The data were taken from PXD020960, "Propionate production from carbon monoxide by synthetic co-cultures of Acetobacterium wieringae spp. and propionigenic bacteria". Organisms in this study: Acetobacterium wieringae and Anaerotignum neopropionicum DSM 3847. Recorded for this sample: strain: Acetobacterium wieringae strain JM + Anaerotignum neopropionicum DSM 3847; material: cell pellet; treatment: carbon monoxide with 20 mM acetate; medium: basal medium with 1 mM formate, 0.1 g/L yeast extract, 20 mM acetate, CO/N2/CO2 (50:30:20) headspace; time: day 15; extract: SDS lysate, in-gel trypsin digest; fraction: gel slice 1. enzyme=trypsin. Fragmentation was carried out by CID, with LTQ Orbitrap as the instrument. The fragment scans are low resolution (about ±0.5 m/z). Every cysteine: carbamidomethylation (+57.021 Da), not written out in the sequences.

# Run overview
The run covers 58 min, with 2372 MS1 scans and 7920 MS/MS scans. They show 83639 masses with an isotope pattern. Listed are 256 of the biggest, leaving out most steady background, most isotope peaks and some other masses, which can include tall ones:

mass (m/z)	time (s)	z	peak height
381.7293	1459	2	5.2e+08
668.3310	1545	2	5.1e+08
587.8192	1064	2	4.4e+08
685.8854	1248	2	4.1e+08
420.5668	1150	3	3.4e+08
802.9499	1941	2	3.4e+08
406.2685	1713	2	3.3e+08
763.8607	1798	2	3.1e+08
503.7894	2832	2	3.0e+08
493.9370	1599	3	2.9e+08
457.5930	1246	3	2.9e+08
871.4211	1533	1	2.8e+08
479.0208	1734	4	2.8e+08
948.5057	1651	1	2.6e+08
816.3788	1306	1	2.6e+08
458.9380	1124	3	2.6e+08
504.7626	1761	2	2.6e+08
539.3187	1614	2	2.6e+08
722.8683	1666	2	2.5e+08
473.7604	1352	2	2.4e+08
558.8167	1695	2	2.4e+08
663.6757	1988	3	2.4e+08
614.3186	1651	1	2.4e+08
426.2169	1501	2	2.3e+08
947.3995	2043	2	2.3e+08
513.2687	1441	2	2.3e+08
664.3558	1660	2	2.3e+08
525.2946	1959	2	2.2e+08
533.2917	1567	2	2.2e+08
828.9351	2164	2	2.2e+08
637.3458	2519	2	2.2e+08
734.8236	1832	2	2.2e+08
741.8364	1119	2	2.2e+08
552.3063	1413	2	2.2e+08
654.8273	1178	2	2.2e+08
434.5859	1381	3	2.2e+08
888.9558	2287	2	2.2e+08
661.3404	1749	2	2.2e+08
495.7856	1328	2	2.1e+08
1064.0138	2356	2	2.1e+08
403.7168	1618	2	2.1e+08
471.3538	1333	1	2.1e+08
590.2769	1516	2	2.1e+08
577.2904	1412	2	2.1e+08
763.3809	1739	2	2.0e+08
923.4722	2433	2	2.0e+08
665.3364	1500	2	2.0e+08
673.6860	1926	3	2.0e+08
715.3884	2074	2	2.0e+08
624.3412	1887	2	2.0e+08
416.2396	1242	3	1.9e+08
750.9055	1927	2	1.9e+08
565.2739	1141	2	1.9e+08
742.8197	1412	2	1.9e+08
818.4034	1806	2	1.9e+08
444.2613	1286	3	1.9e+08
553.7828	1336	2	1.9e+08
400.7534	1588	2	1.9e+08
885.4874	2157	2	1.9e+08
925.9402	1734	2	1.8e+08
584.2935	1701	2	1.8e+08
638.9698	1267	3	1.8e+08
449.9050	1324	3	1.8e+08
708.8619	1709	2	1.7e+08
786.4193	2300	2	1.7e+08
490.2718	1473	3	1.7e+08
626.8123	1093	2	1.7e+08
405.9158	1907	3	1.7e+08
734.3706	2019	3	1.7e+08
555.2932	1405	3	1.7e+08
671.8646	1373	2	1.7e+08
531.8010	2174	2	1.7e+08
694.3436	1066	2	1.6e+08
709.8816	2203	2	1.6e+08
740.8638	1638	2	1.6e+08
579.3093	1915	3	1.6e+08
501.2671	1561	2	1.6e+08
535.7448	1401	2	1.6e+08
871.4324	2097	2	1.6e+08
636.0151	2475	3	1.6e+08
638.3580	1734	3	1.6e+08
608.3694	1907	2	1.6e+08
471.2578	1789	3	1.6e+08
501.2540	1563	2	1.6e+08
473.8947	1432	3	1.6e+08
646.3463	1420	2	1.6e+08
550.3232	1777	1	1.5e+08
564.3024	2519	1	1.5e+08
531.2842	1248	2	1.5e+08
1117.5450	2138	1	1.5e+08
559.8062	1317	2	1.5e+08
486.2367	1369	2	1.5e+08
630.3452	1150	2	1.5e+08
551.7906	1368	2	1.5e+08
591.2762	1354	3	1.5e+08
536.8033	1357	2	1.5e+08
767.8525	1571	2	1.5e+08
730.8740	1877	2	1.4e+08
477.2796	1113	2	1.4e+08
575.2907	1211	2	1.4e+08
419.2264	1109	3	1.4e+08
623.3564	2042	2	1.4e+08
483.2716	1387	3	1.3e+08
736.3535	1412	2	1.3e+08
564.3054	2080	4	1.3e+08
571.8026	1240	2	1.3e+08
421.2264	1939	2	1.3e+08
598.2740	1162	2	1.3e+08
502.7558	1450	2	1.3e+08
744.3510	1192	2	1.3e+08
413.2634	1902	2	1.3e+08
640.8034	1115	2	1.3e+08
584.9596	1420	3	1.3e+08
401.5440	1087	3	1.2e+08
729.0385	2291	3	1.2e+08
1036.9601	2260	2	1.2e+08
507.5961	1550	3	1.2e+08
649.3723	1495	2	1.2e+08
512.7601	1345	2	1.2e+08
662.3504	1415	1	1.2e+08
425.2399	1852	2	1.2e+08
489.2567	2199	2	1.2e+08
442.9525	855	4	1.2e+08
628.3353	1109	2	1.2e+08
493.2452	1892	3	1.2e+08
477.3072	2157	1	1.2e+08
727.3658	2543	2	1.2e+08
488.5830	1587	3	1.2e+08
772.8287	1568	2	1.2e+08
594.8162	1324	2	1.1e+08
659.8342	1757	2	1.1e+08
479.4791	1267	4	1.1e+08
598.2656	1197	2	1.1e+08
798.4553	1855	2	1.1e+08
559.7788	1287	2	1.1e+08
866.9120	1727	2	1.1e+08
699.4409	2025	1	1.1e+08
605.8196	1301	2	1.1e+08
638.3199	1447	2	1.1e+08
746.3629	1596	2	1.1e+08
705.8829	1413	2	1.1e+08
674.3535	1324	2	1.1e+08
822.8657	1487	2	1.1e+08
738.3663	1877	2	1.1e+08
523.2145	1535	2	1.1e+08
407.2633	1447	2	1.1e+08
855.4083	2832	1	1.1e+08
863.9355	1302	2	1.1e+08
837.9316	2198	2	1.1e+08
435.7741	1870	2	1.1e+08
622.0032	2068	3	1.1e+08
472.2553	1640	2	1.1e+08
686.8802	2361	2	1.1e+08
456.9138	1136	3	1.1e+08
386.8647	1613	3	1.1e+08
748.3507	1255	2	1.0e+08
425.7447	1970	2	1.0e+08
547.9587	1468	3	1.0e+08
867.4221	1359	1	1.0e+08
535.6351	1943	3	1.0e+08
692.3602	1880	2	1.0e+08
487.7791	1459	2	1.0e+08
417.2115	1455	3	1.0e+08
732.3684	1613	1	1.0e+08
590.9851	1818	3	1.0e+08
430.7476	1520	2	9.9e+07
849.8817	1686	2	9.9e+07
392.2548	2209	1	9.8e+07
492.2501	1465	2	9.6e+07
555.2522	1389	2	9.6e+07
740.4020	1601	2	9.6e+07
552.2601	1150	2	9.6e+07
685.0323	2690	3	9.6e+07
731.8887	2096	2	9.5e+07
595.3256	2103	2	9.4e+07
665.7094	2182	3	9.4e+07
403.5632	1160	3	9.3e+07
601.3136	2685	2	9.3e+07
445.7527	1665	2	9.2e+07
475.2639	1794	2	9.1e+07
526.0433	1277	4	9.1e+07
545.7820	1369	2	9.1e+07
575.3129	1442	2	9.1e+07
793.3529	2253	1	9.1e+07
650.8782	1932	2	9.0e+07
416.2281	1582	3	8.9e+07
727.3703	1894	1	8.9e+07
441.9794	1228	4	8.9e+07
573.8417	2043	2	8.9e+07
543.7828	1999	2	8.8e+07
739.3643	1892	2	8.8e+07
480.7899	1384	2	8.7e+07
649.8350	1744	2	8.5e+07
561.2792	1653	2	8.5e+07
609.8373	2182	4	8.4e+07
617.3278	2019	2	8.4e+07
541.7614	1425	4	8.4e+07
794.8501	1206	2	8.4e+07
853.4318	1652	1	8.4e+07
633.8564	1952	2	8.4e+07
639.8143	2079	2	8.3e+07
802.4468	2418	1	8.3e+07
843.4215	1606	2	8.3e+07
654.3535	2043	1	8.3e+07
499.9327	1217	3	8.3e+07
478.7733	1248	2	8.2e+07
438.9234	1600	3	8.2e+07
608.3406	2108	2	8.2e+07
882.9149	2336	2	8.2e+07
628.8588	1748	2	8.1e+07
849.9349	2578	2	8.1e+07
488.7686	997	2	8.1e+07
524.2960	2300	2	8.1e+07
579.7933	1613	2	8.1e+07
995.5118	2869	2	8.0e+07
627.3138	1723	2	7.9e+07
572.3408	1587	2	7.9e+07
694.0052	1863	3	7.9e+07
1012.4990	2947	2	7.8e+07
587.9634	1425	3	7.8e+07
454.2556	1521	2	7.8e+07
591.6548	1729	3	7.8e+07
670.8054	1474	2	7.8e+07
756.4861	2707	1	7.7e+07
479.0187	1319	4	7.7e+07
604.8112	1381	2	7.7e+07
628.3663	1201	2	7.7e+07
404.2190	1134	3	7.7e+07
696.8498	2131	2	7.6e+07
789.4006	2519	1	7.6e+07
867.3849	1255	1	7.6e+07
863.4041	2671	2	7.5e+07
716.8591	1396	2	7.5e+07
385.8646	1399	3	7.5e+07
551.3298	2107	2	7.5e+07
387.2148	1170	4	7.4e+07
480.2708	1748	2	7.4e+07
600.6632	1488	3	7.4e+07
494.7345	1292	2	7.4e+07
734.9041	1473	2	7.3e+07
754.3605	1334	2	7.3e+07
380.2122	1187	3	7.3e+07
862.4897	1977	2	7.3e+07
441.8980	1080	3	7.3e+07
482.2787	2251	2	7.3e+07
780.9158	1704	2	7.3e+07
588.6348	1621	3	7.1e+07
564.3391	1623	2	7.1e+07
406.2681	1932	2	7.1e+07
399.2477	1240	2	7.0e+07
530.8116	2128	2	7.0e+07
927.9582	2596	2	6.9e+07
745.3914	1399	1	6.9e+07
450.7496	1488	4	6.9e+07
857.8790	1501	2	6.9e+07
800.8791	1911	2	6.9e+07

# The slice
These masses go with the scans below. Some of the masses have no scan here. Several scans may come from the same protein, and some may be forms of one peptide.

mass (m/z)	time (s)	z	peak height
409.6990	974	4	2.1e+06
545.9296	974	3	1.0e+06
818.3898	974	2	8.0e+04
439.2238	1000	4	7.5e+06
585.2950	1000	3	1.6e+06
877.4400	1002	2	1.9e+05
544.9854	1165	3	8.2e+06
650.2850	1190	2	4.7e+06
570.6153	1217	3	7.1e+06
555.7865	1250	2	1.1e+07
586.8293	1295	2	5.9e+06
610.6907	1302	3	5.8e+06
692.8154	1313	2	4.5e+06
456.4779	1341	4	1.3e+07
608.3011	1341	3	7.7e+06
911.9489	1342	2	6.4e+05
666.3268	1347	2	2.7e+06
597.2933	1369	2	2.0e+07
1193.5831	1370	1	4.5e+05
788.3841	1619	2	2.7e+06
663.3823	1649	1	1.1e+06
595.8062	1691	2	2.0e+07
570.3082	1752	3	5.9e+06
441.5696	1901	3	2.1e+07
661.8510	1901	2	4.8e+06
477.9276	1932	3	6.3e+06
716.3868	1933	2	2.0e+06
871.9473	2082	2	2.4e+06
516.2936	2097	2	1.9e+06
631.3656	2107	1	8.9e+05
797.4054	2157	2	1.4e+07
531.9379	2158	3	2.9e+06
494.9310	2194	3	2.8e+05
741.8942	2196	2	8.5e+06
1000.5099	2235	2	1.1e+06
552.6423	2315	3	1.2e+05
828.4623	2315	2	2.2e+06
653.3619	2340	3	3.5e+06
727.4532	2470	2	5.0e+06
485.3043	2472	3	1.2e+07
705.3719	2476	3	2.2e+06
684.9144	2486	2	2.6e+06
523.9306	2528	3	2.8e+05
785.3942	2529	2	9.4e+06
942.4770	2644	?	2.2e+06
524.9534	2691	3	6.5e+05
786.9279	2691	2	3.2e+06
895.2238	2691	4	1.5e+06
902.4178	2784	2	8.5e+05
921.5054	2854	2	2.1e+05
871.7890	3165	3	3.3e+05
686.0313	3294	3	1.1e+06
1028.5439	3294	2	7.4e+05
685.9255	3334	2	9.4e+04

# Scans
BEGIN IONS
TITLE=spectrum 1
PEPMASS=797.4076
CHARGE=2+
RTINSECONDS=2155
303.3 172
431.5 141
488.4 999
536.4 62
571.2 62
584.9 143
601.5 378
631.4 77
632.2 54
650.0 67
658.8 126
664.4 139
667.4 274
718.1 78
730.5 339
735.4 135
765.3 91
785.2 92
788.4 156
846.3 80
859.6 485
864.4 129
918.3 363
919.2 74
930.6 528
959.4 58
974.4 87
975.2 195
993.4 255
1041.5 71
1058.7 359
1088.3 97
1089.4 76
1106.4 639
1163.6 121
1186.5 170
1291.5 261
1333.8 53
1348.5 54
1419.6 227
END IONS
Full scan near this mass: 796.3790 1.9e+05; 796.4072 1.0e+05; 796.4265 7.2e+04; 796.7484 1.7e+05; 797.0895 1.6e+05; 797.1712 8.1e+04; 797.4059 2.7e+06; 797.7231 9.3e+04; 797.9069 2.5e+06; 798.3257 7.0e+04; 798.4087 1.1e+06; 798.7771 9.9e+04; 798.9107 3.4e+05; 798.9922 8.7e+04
Putative IDs:
1) LFFQQAEEIGQGAR: 99%
Fragment assignments: y3 303.3; y4 431.5; y5 488.4; b4 536.4; y11-H2O^2 584.9; y6 601.5; b5 664.4; y12^2 667.4; y7 730.5; b6 735.4; p-H2O^2 788.4; b7-H2O 846.3; y8 859.6; b7 864.4; y9 930.6; b8 993.4; y10-NH3 1041.5; y10 1058.7; b9 1106.4; b10 1163.6; y11 1186.5; b11 1291.5; y12 1333.8; b13 1419.6

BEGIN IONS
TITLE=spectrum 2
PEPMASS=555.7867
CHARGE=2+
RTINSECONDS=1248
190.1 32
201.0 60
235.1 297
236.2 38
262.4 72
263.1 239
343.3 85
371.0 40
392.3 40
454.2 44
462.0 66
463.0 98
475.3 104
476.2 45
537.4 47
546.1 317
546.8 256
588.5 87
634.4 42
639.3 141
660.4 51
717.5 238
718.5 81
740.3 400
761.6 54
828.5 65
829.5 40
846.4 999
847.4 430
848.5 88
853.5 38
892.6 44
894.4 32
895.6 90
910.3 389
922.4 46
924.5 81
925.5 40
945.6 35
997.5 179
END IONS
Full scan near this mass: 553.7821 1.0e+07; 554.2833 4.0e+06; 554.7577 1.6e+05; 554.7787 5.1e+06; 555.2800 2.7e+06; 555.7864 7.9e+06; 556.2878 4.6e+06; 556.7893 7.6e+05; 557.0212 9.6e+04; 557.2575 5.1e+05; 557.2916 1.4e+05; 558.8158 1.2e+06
Putative IDs:
1) ISGLTYEEAK: 99%
Fragment assignments: a4 343.3; b5-H2O 454.2; y4 476.2; y5 639.3; y6 740.3; y7 853.5; y8 910.3; y9 997.5

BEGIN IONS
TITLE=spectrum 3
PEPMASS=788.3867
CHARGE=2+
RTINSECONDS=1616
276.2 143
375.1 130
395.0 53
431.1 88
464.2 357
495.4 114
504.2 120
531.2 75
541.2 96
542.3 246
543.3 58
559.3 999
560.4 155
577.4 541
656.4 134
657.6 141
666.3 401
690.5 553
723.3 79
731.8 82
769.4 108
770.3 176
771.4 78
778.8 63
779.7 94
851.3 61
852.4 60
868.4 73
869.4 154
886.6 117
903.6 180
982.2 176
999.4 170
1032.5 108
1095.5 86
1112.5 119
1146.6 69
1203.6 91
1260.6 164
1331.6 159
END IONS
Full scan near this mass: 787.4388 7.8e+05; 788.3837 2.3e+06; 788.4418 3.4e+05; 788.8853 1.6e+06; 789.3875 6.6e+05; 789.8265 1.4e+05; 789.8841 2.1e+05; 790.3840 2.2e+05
Putative IDs:
1) IMAGGNENVILCER: 99%
Fragment assignments: y3 464.2; y4-H2O 559.3; y4-H2O isotope 560.4; y4 577.4; b7-NH3 656.4; y12^2 666.3; y5 690.5; y13^2 731.8; b8-H2O 769.4; b8-NH3 770.3; p-H2O^2 779.7; b9-H2O 868.4; b9-NH3 869.4; b9 or y7-NH3 886.6; y7 903.6; b10 999.4; y8 1032.5; b11-NH3 1095.5; b11 1112.5; y9 1146.6; y10 1203.6; y11 1260.6; y12 1331.6

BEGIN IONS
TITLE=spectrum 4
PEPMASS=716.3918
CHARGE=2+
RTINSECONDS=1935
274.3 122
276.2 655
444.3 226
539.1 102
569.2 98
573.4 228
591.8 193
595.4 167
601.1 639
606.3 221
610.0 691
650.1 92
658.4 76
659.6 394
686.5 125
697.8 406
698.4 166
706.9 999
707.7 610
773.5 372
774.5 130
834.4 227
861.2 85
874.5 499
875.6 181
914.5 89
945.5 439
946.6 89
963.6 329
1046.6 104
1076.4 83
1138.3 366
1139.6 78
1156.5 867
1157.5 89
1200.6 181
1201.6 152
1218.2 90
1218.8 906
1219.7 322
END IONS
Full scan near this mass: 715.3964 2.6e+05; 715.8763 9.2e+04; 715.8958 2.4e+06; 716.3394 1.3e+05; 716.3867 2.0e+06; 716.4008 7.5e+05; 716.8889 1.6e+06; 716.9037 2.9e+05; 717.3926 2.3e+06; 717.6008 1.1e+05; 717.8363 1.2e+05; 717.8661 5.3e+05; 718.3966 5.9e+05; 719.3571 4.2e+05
Putative IDs:
1) EILLEDISKDTR: 99%
Fragment assignments: y2 276.2; y9^2 539.1; y10^2 595.4; y5 606.3; y7 834.4; y8 963.6; b10 1156.5; b10 isotope 1157.5

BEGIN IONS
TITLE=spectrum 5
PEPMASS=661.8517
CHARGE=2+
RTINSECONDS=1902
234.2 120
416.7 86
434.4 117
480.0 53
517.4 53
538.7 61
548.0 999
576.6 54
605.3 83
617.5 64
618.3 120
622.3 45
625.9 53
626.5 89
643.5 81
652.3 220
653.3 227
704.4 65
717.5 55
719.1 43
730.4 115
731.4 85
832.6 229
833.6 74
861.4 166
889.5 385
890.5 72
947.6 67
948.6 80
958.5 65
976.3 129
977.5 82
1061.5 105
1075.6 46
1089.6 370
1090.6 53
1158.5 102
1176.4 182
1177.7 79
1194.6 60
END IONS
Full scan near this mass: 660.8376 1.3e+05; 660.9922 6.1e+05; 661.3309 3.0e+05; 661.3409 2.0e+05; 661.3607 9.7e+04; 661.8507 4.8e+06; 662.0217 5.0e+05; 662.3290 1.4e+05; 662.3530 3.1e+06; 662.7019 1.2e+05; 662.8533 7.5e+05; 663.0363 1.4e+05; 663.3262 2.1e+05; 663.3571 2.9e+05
Putative IDs:
1) LDFDRLESISK: 99%
Fragment assignments: y2 234.2; y7^2 416.7; y4 434.4; y9^2 548.0; y10^2 605.3; y7 832.6; y7 isotope 833.6; b7 889.5; b7 isotope 890.5; y8 947.6; b8-H2O 958.5; b9 1089.6; b9 isotope 1090.6

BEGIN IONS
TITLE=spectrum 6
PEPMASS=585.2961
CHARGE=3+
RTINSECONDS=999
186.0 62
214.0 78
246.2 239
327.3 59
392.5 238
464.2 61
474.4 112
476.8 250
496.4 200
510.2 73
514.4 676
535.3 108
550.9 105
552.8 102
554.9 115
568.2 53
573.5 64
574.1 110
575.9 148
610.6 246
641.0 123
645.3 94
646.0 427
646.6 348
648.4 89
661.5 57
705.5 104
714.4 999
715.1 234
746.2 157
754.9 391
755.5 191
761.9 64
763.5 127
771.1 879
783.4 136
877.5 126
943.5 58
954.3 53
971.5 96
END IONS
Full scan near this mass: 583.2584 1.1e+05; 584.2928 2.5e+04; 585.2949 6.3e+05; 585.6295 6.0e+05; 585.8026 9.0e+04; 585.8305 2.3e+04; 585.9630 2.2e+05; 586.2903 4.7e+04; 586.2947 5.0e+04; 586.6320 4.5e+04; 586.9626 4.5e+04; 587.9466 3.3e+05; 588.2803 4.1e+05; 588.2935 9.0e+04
Putative IDs:
1) NVIHAVEAHHGDVEAR: 99%
Fragment assignments: a2 186.0; b2 214.0; y2 246.2; b3 327.3; y7^2 392.5; b4 464.2; y4 474.4; y13^3 476.8; y9^2 496.4; y14^3 514.4; b5 535.3; b10^2 554.9; y11^2 610.6; b12^2 641.0; y12^2 646.0; y13-H2O^2 705.5; y13^2 714.4; b14^2 754.9; y14-H2O^2 761.9; b7 763.5; y14^2 771.1; y7 783.4; b9 971.5

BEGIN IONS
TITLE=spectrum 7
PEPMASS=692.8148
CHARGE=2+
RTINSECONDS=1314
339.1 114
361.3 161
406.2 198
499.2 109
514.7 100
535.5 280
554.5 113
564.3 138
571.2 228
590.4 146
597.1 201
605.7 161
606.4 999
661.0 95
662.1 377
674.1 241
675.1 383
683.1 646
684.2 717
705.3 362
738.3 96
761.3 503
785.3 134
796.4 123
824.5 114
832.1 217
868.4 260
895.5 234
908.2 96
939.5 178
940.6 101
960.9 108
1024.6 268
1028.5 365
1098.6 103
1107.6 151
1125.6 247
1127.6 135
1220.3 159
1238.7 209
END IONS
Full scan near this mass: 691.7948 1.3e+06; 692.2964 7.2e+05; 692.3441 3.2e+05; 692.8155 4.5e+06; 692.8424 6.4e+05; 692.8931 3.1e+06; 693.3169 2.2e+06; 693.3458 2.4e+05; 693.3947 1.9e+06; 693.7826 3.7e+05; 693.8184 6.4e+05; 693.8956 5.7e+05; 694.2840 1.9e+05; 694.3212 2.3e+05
Putative IDs:
1) EQVCYVAECVK: 99%
Fragment assignments: b3-H2O 339.1; y3 406.2; b4-H2O 499.2; y8^2 514.7; y4 535.5; y9^2 564.3; y5 606.4; p-H2O^2 684.2; y6 705.3; b6-H2O 761.3; y7 868.4; y8 1028.5; y9 1127.6; b10 1238.7

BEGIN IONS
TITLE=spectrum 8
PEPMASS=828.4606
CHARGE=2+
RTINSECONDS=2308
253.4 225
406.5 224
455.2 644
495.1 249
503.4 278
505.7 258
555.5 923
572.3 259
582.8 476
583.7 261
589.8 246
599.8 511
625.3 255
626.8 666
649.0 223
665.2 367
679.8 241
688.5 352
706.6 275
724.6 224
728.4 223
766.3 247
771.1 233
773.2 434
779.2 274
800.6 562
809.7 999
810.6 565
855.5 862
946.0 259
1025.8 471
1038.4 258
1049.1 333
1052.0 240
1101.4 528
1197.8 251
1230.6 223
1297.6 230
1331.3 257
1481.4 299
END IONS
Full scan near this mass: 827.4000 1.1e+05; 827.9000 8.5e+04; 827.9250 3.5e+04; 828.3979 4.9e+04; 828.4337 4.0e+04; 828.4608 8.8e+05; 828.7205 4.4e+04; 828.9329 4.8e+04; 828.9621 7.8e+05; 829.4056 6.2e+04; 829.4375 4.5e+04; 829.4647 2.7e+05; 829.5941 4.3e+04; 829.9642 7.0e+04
Putative IDs:
1) IVFVGDGINDAPVLAR: 99%
Fragment assignments: y5 555.5; y6 626.8; y13^2 649.0; b7 688.5; y7-NH3 724.6; y8 855.5; y10 1025.8; b11 1101.4; y12 1197.8; b13 1297.6

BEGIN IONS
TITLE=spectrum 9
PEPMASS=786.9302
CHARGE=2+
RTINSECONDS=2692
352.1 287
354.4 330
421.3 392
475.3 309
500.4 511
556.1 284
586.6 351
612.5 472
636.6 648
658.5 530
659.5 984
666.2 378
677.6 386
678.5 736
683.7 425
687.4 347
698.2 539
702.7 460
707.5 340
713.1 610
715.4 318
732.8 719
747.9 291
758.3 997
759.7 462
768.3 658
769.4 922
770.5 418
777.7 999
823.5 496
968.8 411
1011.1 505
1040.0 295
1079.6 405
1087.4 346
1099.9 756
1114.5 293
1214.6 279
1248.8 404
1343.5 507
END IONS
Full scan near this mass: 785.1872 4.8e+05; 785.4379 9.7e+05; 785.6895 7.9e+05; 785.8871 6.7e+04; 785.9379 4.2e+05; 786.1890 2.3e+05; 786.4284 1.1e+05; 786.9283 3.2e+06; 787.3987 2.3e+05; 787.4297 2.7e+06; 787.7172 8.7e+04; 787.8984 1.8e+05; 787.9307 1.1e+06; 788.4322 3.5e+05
Putative IDs:
1) TQEDLDIVSLAGALK: 99%
Fragment assignments: y7 659.5; p-H2O^2 777.7; y11 1099.9; b10 1114.5; y12 or a12 1214.6

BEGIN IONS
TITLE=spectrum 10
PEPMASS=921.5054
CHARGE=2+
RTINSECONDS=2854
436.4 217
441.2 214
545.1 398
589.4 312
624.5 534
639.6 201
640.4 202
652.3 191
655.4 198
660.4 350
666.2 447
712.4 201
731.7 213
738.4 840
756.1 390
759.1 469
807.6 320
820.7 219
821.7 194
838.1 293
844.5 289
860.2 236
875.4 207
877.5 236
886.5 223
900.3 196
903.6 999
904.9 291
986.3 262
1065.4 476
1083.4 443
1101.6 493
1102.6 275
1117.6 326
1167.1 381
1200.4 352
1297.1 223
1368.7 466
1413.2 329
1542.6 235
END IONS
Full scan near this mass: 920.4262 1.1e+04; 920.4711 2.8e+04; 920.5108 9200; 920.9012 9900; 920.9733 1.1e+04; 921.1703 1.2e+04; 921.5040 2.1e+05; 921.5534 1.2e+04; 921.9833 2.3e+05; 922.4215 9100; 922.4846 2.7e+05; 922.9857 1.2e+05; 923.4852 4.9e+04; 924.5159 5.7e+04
Putative IDs:
1) EAVENVVDNITLADLVK: 90%
Fragment assignments: y5 545.1; y7 759.1; y9 986.3; b10-H2O 1065.4; b10 1083.4; y11 1200.4; y14 1542.6

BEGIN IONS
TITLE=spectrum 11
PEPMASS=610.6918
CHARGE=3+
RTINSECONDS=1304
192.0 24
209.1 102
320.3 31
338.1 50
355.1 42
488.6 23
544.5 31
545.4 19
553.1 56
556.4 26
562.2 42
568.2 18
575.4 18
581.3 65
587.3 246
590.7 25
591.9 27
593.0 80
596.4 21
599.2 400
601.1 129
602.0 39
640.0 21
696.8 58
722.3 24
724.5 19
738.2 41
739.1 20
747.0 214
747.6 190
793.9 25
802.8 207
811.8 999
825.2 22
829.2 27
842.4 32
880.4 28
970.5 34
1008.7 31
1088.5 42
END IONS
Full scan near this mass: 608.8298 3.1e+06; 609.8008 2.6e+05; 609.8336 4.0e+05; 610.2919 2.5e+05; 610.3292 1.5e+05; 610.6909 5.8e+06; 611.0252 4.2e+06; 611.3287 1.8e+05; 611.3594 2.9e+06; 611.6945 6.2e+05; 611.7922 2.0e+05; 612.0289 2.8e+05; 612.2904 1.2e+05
Putative IDs: unknown

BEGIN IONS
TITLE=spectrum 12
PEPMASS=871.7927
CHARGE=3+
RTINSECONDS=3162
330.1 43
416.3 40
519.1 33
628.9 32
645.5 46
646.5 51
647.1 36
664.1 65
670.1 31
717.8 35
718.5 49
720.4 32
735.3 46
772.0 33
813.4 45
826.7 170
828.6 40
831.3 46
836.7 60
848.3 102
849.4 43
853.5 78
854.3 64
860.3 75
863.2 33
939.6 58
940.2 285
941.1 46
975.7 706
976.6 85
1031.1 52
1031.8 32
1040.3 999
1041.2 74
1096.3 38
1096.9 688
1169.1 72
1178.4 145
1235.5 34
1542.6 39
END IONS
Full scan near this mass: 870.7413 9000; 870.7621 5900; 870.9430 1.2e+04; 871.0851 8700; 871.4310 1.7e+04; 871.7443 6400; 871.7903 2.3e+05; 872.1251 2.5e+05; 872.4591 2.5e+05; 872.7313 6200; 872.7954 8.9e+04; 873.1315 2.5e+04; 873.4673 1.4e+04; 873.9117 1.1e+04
Putative IDs:
1) GSNYLEALNNVETVVFDKTGTLTK: 90%
Fragment assignments: y5 519.1; b6-NH3 647.1; b6 664.1; b7 735.3; y15^2 826.7; b8-NH3 831.3; b8 848.3; b8 isotope 849.4; y8 863.2; y17^2 940.2; y18^2 975.7; y19-H2O^2 1031.1; y19^2 1040.3; y20^2 1096.9; y21-H2O^2 1169.1; y21^2 1178.4

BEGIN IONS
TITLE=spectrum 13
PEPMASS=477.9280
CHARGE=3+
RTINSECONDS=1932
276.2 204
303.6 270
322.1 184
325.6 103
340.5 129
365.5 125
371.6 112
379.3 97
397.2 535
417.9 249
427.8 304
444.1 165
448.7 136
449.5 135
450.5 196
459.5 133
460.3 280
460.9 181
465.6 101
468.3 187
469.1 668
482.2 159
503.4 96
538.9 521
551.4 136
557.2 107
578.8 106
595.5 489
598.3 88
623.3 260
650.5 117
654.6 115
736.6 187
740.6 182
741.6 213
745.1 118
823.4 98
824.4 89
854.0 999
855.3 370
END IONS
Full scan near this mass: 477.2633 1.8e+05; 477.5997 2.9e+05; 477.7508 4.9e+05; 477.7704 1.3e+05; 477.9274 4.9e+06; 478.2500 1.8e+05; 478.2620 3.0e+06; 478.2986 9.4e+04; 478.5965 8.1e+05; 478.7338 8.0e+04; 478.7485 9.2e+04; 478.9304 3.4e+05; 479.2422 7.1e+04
The same neutral mass as scan 4, in a different charge state and at about the same time. The peaks in common include that scan's y2, y9^2 and y10^2.
Putative IDs:
1) EILLEDISKDTR: 99%
Fragment assignments: y2 276.2; y8^3 322.1; y10^3 397.2; y7^2 417.9; b4 469.1; y8^2 482.2; y9^2 538.9; b10^2 578.8; y10^2 595.5; b5 598.3

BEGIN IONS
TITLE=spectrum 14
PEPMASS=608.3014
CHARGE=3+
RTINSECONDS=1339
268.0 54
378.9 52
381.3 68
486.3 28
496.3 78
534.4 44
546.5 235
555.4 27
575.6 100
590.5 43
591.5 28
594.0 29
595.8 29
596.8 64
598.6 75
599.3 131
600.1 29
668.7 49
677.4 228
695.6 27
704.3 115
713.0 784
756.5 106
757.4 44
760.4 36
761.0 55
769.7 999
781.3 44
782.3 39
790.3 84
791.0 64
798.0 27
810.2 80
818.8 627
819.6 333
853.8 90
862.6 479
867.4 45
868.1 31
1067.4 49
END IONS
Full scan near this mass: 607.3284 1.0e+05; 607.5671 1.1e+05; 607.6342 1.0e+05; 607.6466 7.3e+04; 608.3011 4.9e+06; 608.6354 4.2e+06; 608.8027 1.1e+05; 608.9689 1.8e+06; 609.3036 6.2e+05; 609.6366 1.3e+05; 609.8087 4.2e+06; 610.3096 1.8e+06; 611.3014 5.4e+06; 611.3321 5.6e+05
Putative IDs:
1) VSVLANHCGEFIDHPK: 99%
Fragment assignments: y6^2 378.9; y4 496.3; b10^2 534.4; y14^3 546.5; y15^3 575.6; y11^2 677.4; y12^2 713.0; y6 756.5; y6 isotope 757.4; y13^2 769.7; b14^2 790.3; y14-H2O^2 810.2; y14^2 818.8; y15-H2O^2 or y15-NH3^2 853.8; y15^2 862.6; y7-H2O 867.4; b10 1067.4

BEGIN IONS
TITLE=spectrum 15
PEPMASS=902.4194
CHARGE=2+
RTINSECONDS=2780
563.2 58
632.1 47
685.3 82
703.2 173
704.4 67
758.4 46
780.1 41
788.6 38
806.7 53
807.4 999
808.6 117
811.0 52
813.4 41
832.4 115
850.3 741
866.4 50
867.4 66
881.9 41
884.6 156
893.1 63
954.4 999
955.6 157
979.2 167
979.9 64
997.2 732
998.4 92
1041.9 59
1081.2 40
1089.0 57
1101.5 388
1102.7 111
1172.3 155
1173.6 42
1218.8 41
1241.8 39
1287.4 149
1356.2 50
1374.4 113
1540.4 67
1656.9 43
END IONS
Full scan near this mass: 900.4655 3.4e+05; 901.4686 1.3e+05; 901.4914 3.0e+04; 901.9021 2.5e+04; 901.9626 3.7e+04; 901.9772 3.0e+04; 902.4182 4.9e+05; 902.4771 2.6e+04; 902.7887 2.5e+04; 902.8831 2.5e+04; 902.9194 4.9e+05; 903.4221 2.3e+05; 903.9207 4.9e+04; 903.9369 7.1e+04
Putative IDs:
1) GAVMASDAFFPFDDSVK: 99%
Fragment assignments: y5 563.2; b7 632.1; b8-H2O 685.3; b8 703.2; b8 isotope 704.4; y7 807.4; b9-H2O 832.4; b9 850.3; y8 954.4; b10-H2O 979.2; b10 997.2; y9 1101.5; y10 1172.3; y11 1287.4; y12 1374.4; b15-H2O 1540.4

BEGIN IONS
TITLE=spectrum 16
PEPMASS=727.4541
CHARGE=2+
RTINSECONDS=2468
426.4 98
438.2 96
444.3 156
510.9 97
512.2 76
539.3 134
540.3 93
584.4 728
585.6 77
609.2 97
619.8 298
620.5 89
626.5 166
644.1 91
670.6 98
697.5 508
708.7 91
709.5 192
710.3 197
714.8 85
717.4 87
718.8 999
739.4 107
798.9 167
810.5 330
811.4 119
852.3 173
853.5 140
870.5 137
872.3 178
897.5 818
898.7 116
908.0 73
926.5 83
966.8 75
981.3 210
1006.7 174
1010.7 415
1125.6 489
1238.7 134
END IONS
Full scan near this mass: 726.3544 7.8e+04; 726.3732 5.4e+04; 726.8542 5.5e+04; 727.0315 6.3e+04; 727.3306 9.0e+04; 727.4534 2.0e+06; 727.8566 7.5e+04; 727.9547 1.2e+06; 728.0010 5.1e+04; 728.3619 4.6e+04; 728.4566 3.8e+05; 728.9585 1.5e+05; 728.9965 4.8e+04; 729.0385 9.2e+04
Putative IDs:
1) NTLDLSIIPVLKK: 99%
Fragment assignments: b4 444.3; b5-H2O 539.3; y5 584.4; y5 isotope 585.6; y11^2 619.8; y12^2 670.6; y6 697.5; p-H2O^2 718.8; b7-H2O 739.4; y7 810.5; y7 isotope 811.4; b8 870.5; y8 897.5; y8 isotope 898.7; y9 1010.7; y10 1125.6; y11 1238.7

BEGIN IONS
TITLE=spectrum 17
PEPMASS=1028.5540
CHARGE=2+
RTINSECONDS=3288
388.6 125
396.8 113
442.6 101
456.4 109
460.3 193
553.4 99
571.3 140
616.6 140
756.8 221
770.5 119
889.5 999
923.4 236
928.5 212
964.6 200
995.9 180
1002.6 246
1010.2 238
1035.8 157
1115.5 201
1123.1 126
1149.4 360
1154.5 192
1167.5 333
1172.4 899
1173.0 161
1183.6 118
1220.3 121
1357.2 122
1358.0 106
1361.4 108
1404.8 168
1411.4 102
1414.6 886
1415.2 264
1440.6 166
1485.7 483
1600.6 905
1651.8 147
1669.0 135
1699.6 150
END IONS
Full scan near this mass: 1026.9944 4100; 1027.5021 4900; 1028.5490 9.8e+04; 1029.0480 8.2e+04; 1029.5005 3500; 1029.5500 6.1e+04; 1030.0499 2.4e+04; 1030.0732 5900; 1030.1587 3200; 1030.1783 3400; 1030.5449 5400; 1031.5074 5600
Putative IDs:
1) EAGVVDAGGQGLICIVEGALK: 90%
Fragment assignments: b5 456.4; b6-H2O 553.4; b6 571.3; y8 889.5; b11-H2O 923.4; y19^2 928.5; y9 1002.6; y10 1115.5; b13-H2O 1149.4; y11-H2O 1154.5; b13 1167.5; y11 1172.4; y14 1414.6; b15 1440.6; y15 1485.7; y16 1600.6; b17-NH3 1651.8; b17 1669.0

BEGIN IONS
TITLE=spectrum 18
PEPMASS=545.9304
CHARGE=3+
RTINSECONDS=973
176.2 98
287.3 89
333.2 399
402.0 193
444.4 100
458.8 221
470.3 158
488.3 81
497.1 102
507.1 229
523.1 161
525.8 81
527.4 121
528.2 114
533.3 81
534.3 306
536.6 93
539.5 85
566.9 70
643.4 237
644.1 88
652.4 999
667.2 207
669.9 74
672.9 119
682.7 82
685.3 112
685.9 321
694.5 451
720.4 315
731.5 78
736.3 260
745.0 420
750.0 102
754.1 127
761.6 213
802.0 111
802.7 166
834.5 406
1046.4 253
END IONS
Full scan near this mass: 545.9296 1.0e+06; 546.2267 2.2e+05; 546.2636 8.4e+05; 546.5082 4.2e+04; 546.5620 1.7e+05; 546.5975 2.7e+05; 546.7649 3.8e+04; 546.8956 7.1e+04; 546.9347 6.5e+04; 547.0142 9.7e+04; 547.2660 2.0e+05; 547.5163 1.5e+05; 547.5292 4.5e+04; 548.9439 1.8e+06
Putative IDs:
1) FTGREENPDKEWK: 99%
Fragment assignments: y2 333.2; y6^2 402.0; y7^2 458.8; y12^3 497.1; b11-H2O^2 643.4; b11^2 652.4; y11^2 694.5; b6 720.4; y12^2 745.0; y6 802.7; b7 834.5; b9 1046.4

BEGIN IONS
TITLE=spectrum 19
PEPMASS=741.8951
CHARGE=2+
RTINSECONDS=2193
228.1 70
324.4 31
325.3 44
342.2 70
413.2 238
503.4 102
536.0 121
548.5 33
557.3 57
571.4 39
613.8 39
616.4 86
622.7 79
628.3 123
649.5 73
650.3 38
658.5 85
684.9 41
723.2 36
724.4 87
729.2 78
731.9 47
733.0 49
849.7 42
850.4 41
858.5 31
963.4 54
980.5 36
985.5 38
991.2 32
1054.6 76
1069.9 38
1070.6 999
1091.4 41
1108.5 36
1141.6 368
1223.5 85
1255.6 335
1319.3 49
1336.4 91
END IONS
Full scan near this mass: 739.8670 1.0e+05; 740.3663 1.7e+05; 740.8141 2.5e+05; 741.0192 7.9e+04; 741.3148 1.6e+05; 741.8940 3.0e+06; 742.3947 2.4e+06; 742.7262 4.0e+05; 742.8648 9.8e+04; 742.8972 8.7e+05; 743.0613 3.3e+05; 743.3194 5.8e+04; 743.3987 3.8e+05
Putative IDs:
1) NLNAPDEIIQDIK: 99%
Fragment assignments: b2 228.1; b3-H2O 324.4; b3-NH3 325.3; b3 342.2; b4 413.2; y4 503.4; y9^2 536.0; y10^2 571.4; y5 616.4; y11^2 628.3; y12^2 684.9; p-H2O^2 733.0; b8-NH3 850.4; y7 858.5; b9-NH3 963.4; b9 980.5; y9 1070.6; b10-NH3 1091.4; b10 1108.5; y10 1141.6; b11 1223.5; y11 1255.6; b12 1336.4

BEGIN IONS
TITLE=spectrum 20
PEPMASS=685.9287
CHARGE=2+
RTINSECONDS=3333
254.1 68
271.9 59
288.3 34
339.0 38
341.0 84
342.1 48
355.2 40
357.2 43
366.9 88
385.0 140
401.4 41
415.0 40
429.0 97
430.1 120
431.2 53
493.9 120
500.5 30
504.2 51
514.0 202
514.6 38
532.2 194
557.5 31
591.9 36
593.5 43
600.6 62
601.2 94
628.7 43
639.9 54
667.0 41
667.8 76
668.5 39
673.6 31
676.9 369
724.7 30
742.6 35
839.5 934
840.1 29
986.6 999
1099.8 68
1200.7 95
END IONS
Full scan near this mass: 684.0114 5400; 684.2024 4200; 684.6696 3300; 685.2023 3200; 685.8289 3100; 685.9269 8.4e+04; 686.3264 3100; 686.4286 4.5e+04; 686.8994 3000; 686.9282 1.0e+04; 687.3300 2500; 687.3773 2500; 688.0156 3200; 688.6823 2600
Putative IDs:
1) AVTIFPLEVIIR: 99%
Fragment assignments: b3-H2O 254.1; b3 271.9; y2 288.3; a4 357.2; b4 385.0; y3 401.4; y8^2 493.9; y4 500.5; a5 504.2; b5-H2O 514.0; b5 532.2; y10^2 or a6 601.2; p-H2O^2 676.9; y7 839.5; y8 986.6; y9 1099.8; y10 1200.7

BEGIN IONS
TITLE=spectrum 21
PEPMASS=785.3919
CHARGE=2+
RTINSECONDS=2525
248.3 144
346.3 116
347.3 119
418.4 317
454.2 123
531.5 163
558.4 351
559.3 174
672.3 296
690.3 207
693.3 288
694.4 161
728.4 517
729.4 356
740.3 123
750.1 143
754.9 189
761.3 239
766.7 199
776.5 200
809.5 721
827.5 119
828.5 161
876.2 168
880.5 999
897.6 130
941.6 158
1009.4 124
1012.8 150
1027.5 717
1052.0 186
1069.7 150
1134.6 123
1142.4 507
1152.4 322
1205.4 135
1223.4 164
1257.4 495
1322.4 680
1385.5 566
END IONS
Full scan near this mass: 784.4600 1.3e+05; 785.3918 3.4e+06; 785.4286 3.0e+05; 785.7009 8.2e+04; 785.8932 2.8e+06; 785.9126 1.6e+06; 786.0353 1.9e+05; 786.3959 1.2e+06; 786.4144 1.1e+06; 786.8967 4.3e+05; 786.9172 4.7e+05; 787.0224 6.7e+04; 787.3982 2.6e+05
Putative IDs:
1) ALGADDFADYLAVTK: 99%
Fragment assignments: y2 248.3; y3 347.3; y4 418.4; y5 531.5; b7-H2O 672.3; b7 690.3; y13^2 693.3; y14^2 750.1; b8 761.3; p-H2O^2 776.5; y7 809.5; b9 876.2; y8 880.5; y9-H2O 1009.4; y9 1027.5; b11-H2O 1134.6; y10 1142.4; b11 1152.4; b12-H2O 1205.4; b12 1223.4; y11 1257.4; b13 1322.4; y13 1385.5

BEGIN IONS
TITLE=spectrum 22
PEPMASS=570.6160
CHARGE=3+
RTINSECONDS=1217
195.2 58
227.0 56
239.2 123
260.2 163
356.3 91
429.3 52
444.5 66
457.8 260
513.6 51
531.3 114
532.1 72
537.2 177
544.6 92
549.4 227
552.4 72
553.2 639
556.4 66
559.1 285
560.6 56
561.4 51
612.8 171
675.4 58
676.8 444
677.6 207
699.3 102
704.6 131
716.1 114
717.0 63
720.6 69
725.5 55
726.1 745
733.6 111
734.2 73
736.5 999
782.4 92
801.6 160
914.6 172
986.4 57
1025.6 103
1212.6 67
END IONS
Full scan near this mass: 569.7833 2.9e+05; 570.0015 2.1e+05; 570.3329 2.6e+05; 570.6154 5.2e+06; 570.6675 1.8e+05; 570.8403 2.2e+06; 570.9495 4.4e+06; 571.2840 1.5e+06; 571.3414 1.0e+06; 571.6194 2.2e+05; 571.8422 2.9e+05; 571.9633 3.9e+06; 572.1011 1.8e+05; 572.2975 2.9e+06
Putative IDs:
1) ELLEFTNESSVEGGAK: 45%
Fragment assignments: b3 356.3; y6 560.6; y14-H2O^2 725.5; b6 733.6

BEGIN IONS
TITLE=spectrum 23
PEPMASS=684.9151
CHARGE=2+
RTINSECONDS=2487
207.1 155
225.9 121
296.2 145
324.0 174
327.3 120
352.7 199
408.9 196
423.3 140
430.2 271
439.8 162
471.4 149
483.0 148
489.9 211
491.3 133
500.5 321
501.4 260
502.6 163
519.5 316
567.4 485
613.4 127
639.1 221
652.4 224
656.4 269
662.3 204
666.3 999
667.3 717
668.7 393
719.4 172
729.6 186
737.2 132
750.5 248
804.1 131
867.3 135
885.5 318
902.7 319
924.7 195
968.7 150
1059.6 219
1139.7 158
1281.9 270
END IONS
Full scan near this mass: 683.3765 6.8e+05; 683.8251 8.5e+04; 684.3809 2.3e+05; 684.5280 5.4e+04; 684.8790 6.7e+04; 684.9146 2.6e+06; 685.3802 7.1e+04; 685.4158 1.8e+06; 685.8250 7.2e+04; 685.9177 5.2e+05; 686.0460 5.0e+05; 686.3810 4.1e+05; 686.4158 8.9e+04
Putative IDs: none found

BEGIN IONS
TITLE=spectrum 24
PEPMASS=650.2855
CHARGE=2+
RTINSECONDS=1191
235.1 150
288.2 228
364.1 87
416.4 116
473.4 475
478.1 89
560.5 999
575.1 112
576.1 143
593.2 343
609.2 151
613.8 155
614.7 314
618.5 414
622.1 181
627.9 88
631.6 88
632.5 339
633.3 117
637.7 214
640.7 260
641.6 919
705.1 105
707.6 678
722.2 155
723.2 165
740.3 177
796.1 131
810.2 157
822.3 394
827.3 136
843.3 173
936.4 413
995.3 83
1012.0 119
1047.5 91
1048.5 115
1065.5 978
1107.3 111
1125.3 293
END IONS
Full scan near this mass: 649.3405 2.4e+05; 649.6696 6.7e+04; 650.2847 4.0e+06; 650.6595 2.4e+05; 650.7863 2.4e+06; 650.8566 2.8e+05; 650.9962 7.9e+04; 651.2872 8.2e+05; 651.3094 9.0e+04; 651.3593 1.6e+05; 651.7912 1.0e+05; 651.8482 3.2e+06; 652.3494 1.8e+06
Putative IDs:
1) SM(+15.99)ENDFSGQIR: 99%
Fragment assignments: b2 235.1; y2 288.2; b3 364.1; y3 416.4; y4 473.4; b4 478.1; y5 560.5; b5-H2O 575.1; b5-NH3 576.1; b5 593.2; p-H2O^2 641.6; y6 707.6; b6-H2O 722.2; b6-NH3 723.2; b6 740.3; b7-NH3 810.2; y7 822.3; b7 827.3; y8 936.4; y9-H2O 1047.5; y9-NH3 1048.5; y9 1065.5; b10 1125.3

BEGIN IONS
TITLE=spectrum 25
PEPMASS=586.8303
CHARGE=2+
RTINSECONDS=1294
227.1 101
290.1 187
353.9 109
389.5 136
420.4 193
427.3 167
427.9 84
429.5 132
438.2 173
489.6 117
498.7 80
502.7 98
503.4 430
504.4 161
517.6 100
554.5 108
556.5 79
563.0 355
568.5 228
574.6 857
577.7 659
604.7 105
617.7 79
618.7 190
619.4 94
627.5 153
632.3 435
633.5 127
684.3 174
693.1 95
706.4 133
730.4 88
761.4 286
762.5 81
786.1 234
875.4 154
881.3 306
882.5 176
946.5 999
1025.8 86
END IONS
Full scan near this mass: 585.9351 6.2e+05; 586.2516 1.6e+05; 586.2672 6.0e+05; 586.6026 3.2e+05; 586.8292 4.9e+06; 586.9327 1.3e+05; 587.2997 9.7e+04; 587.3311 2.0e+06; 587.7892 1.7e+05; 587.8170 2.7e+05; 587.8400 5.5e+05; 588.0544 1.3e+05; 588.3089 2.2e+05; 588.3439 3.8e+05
Putative IDs:
1) ILSENEQLVK: 60%
Fragment assignments: b2 227.1; p-H2O^2 577.7; y6 730.4; y8 946.5

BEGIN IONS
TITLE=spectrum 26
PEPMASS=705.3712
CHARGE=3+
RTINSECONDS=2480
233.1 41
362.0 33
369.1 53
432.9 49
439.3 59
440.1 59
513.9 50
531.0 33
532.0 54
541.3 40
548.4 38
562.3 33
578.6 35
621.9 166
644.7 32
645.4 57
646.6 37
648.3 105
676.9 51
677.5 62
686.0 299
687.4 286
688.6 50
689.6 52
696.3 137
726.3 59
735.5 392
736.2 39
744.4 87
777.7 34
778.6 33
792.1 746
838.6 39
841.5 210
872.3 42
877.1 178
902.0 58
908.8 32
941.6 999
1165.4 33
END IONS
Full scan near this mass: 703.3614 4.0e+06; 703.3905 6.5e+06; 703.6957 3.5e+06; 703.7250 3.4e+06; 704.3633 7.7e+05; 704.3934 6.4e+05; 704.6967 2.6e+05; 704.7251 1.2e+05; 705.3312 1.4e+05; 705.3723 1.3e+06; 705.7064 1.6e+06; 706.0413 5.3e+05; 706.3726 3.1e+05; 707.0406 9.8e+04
Putative IDs:
1) TMEAVLVQSADAISAARPGAR: 90%
Fragment assignments: b2 233.1; b3 362.0; b4 432.9; b5 532.0; y12^2 578.6; y13^2 621.9; b6 645.4; y14-H2O^2 676.9; y14^2 686.0; y15^2 735.5; b15^2 or b7 744.4; y16^2 792.1; y17^2 841.5; b8 872.3; y18^2 877.1; y19^2 941.6

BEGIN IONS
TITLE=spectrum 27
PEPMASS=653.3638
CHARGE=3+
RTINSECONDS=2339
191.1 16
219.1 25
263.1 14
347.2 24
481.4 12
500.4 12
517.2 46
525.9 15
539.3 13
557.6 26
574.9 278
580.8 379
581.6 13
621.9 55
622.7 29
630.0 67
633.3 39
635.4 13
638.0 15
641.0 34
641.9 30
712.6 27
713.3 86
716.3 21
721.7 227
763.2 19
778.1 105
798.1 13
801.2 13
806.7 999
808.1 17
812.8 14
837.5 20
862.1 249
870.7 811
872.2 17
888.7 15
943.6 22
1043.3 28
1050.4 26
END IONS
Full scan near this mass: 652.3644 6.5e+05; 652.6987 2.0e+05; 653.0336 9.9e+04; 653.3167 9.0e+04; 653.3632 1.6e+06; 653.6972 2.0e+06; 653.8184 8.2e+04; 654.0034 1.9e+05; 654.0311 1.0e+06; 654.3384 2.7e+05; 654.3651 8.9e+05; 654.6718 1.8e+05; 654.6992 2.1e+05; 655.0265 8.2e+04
Putative IDs:
1) AFQGLQAEGINLLQEAKK: 90%
Fragment assignments: b2 219.1; b3 347.2; b5 517.2; y10^2 557.6; y16-H2O^3 574.9; y16^3 580.8; y17^3 630.0; y13-H2O^2 712.6; y13-NH3^2 713.3; b7 716.3; y13^2 721.7; y14^2 778.1; y15^2 or b15^2 806.7; y16-NH3^2 862.1; y16^2 870.7; y8 943.6

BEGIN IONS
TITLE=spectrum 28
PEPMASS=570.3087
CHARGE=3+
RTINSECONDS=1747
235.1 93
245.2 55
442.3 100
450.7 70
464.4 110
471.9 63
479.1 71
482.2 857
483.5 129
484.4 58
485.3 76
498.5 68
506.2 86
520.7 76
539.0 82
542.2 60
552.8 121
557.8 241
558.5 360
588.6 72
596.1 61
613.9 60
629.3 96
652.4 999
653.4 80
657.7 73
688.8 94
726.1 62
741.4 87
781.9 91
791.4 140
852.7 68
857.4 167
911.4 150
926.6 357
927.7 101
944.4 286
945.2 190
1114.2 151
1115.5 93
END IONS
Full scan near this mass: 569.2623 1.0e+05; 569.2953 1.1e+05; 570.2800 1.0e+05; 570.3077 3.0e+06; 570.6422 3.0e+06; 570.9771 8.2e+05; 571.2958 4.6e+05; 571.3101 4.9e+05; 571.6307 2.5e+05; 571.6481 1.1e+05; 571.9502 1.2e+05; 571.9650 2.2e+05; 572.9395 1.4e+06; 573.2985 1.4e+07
Putative IDs:
1) KIEEELDSLGIPHTK: 99%
Fragment assignments: y4 482.2; b10^2 557.8; b5 629.3; y6 652.4; y6 isotope 653.4; b14^2 or y14-H2O^2 781.9; y14^2 791.4; b7 857.4; b8 944.4

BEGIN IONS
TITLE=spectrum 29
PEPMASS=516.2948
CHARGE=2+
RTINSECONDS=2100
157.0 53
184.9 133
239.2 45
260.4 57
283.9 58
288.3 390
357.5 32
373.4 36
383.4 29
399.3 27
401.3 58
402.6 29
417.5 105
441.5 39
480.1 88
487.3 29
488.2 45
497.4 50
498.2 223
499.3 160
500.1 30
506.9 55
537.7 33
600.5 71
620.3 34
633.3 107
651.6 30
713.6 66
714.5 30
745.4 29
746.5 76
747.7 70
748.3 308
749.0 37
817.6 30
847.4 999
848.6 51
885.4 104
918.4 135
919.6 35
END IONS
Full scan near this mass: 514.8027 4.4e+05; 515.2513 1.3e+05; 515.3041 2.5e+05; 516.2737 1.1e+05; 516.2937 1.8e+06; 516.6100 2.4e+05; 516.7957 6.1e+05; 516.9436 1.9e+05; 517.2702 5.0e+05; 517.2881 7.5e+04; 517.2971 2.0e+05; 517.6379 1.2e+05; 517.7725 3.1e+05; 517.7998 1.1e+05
Putative IDs:
1) IAVDEMLLK: 99%
Fragment assignments: a2 157.0; b2 184.9; y3 373.4; b4 399.3; y4-NH3 487.3; y5 633.3; y6 748.3; y7 847.4; b8 885.4; y8 918.4

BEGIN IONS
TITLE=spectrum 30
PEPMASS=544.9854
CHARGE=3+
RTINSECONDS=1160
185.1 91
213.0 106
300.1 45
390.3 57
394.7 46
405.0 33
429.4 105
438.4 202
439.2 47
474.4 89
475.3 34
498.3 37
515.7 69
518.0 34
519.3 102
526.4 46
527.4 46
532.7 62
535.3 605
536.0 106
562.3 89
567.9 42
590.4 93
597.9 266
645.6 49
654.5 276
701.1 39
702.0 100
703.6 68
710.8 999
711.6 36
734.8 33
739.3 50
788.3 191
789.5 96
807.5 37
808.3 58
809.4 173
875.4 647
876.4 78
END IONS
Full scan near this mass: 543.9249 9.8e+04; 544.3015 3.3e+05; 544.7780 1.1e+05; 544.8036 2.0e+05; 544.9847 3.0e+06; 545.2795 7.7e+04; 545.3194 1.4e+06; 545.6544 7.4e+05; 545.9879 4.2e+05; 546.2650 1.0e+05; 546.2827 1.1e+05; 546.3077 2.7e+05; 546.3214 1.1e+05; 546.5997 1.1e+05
Putative IDs:
1) IVIIASDHTRPVPSK: 75%
Fragment assignments: a2 185.1; b2 213.0; y13^3 474.4; y5 527.4; y10^2 562.3; y11^2 597.9; y12^2 654.5; y13-H2O^2 702.0; y13^2 710.8

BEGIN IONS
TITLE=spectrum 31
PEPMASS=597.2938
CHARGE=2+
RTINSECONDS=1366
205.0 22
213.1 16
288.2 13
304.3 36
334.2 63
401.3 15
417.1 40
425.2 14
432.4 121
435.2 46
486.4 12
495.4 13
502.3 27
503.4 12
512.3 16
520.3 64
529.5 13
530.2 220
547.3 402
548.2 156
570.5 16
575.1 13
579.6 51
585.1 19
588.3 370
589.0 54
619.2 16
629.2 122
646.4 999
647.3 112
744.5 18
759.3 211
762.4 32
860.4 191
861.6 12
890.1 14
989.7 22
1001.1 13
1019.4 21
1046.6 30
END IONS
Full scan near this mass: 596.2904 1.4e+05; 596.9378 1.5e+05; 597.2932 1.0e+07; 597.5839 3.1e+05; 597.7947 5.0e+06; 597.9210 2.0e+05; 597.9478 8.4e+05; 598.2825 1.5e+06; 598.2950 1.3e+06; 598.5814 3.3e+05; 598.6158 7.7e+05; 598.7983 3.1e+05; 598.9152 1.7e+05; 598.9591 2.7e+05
Putative IDs:
1) FGETIVDQER: 99%
Fragment assignments: b2 205.0; y2 304.3; b3 334.2; b4-H2O 417.1; y3 432.4; b4 435.2; a5 520.3; y4-NH3 or b5-H2O 530.2; y4 547.3; p-H2O^2 588.3; b6-H2O or y5-NH3 629.2; y5 646.4; y6 759.3; b7 762.4; y7 860.4; y7 isotope 861.6; y8 989.7; b9 1019.4; y9 1046.6

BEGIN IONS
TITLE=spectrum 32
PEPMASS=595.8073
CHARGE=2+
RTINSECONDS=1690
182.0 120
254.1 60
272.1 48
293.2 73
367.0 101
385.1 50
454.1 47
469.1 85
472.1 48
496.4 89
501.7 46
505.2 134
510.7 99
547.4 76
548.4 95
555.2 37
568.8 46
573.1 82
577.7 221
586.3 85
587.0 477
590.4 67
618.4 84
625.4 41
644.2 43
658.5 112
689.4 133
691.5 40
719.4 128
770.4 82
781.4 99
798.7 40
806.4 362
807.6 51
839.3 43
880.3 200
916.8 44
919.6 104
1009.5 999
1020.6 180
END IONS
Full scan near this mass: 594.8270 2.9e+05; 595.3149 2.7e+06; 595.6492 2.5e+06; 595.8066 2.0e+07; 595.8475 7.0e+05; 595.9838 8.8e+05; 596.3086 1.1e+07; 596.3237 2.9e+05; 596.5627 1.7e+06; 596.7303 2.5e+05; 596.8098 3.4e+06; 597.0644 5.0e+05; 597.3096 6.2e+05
Putative IDs: no confident match

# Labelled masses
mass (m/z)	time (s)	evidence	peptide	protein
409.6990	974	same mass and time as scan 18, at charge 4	FTGREENPDKEWK	pap
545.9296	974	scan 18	FTGREENPDKEWK	pap
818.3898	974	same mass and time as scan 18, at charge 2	FTGREENPDKEWK	pap
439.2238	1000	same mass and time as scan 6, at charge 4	NVIHAVEAHHGDVEAR	rny
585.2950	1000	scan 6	NVIHAVEAHHGDVEAR	rny
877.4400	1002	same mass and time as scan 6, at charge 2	NVIHAVEAHHGDVEAR	rny
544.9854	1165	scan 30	IVIIASDHTRPVPSK (uncertain)	larA, if the peptide is right
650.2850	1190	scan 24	SM(+15.99)ENDFSGQIR	Putative hydrolase YxeP (A0A136WEG0)
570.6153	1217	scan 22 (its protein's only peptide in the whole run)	ELLEFTNESSVEGGAK (only a guess)	Ribokinase (A0A136WHX8), if the peptide is right (rests on one peptide)
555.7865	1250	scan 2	ISGLTYEEAK	rny
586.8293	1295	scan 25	ILSENEQLVK (uncertain)	purC, if the peptide is right
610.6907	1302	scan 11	no label	-
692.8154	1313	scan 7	EQVCYVAECVK	aroF
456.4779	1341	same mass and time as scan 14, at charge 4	VSVLANHCGEFIDHPK	larA
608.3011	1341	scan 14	VSVLANHCGEFIDHPK	larA
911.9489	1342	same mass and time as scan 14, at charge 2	VSVLANHCGEFIDHPK	larA
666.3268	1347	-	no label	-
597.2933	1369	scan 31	FGETIVDQER	larA
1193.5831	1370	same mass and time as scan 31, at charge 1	FGETIVDQER	larA
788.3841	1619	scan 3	IMAGGNENVILCER	aroF
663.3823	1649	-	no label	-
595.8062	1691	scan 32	no label	-
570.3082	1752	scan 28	KIEEELDSLGIPHTK	Putative hydrolase YxeP (A0A136WEG0)
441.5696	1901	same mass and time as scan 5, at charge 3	LDFDRLESISK	fba
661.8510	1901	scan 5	LDFDRLESISK	fba
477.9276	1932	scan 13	EILLEDISKDTR	rny
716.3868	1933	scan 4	EILLEDISKDTR	rny
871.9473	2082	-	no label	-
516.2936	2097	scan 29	IAVDEMLLK	pap
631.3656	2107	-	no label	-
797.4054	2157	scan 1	LFFQQAEEIGQGAR	Putative hydrolase YxeP (A0A136WEG0)
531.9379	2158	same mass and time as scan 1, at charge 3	LFFQQAEEIGQGAR	Putative hydrolase YxeP (A0A136WEG0)
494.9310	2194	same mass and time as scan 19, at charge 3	NLNAPDEIIQDIK	alaA
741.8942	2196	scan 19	NLNAPDEIIQDIK	alaA
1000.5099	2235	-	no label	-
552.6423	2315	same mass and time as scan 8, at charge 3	IVFVGDGINDAPVLAR	cadA
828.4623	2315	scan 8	IVFVGDGINDAPVLAR	cadA
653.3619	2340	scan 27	AFQGLQAEGINLLQEAKK	aroF
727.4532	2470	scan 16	NTLDLSIIPVLKK	aroF
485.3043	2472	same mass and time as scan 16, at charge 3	NTLDLSIIPVLKK	aroF
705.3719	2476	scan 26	TMEAVLVQSADAISAARPGAR	rny
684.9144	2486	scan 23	no label	-
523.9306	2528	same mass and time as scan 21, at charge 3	ALGADDFADYLAVTK	Putative hydrolase YxeP (A0A136WEG0)
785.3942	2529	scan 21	ALGADDFADYLAVTK	Putative hydrolase YxeP (A0A136WEG0)
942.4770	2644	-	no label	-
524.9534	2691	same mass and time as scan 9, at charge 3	TQEDLDIVSLAGALK	DAK2 domain-containing protein (A0ABY6HD25)
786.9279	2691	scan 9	TQEDLDIVSLAGALK	DAK2 domain-containing protein (A0ABY6HD25)
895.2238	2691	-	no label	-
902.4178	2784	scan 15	GAVMASDAFFPFDDSVK	purH
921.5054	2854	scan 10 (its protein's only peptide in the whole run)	EAVENVVDNITLADLVK	HTH-type transcriptional regulator CymR (A0A1F2PG70) (rests on one peptide)
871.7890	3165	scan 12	GSNYLEALNNVETVVFDKTGTLTK	cadA
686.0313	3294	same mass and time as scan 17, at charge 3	EAGVVDAGGQGLICIVEGALK	DAK2 domain-containing protein (A0ABY6HD25)
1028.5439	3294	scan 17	EAGVVDAGGQGLICIVEGALK	DAK2 domain-containing protein (A0ABY6HD25)
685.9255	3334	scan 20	AVTIFPLEVIIR	purC

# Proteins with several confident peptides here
- Scans 1, 21, 24 and 28: 4 peptides of Putative hydrolase YxeP (yxeP_2, A0A136WEG0, Anaerotignum neopropionicum). These scans cover residues 37-51, 120-144 and 328-342 of its 391 residues.
- Scans 2, 4, 6, 13 and 26: 4 peptides of Ribonuclease Y (rny, A0A1F2PHB9, Acetobacterium wieringae). These scans cover residues 141-162 and 392-428 of its 514 residues.
- Scans 3, 7, 16 and 27: 4 peptides of Phospho-2-dehydro-3-deoxyheptonate aldolase (aroF, A0A136WFW4, Anaerotignum neopropionicum). These scans cover residues 108-118, 138-155, 223-236 and 247-259 of its 337 residues.
- Scans 8 and 12: 2 peptides of Cd(2+)-exporting ATPase (cadA, A0A5D0WM49, Acetobacterium wieringae). These scans cover residues 548-571 and 753-768 of its 865 residues.
- Scans 9 and 17: 2 peptides of DAK2 domain-containing protein (LNN31_11380, A0ABY6HD25, Acetobacterium wieringae). These scans cover residues 101-115 and 181-201 of its 537 residues.
- Scans 14 and 31: 2 peptides of Nickel-dependent lactate racemase (larA, A0A5D0WI55, Acetobacterium wieringae). These scans cover residues 119-128 and 193-208 of its 423 residues. Scan 30 may belong here too.
- Scans 18 and 29: 2 peptides of Polyphosphate:AMP phosphotransferase (pap, A0ABY6HHL8, Acetobacterium wieringae). These scans cover residues 419-431 and 448-456 of its 493 residues.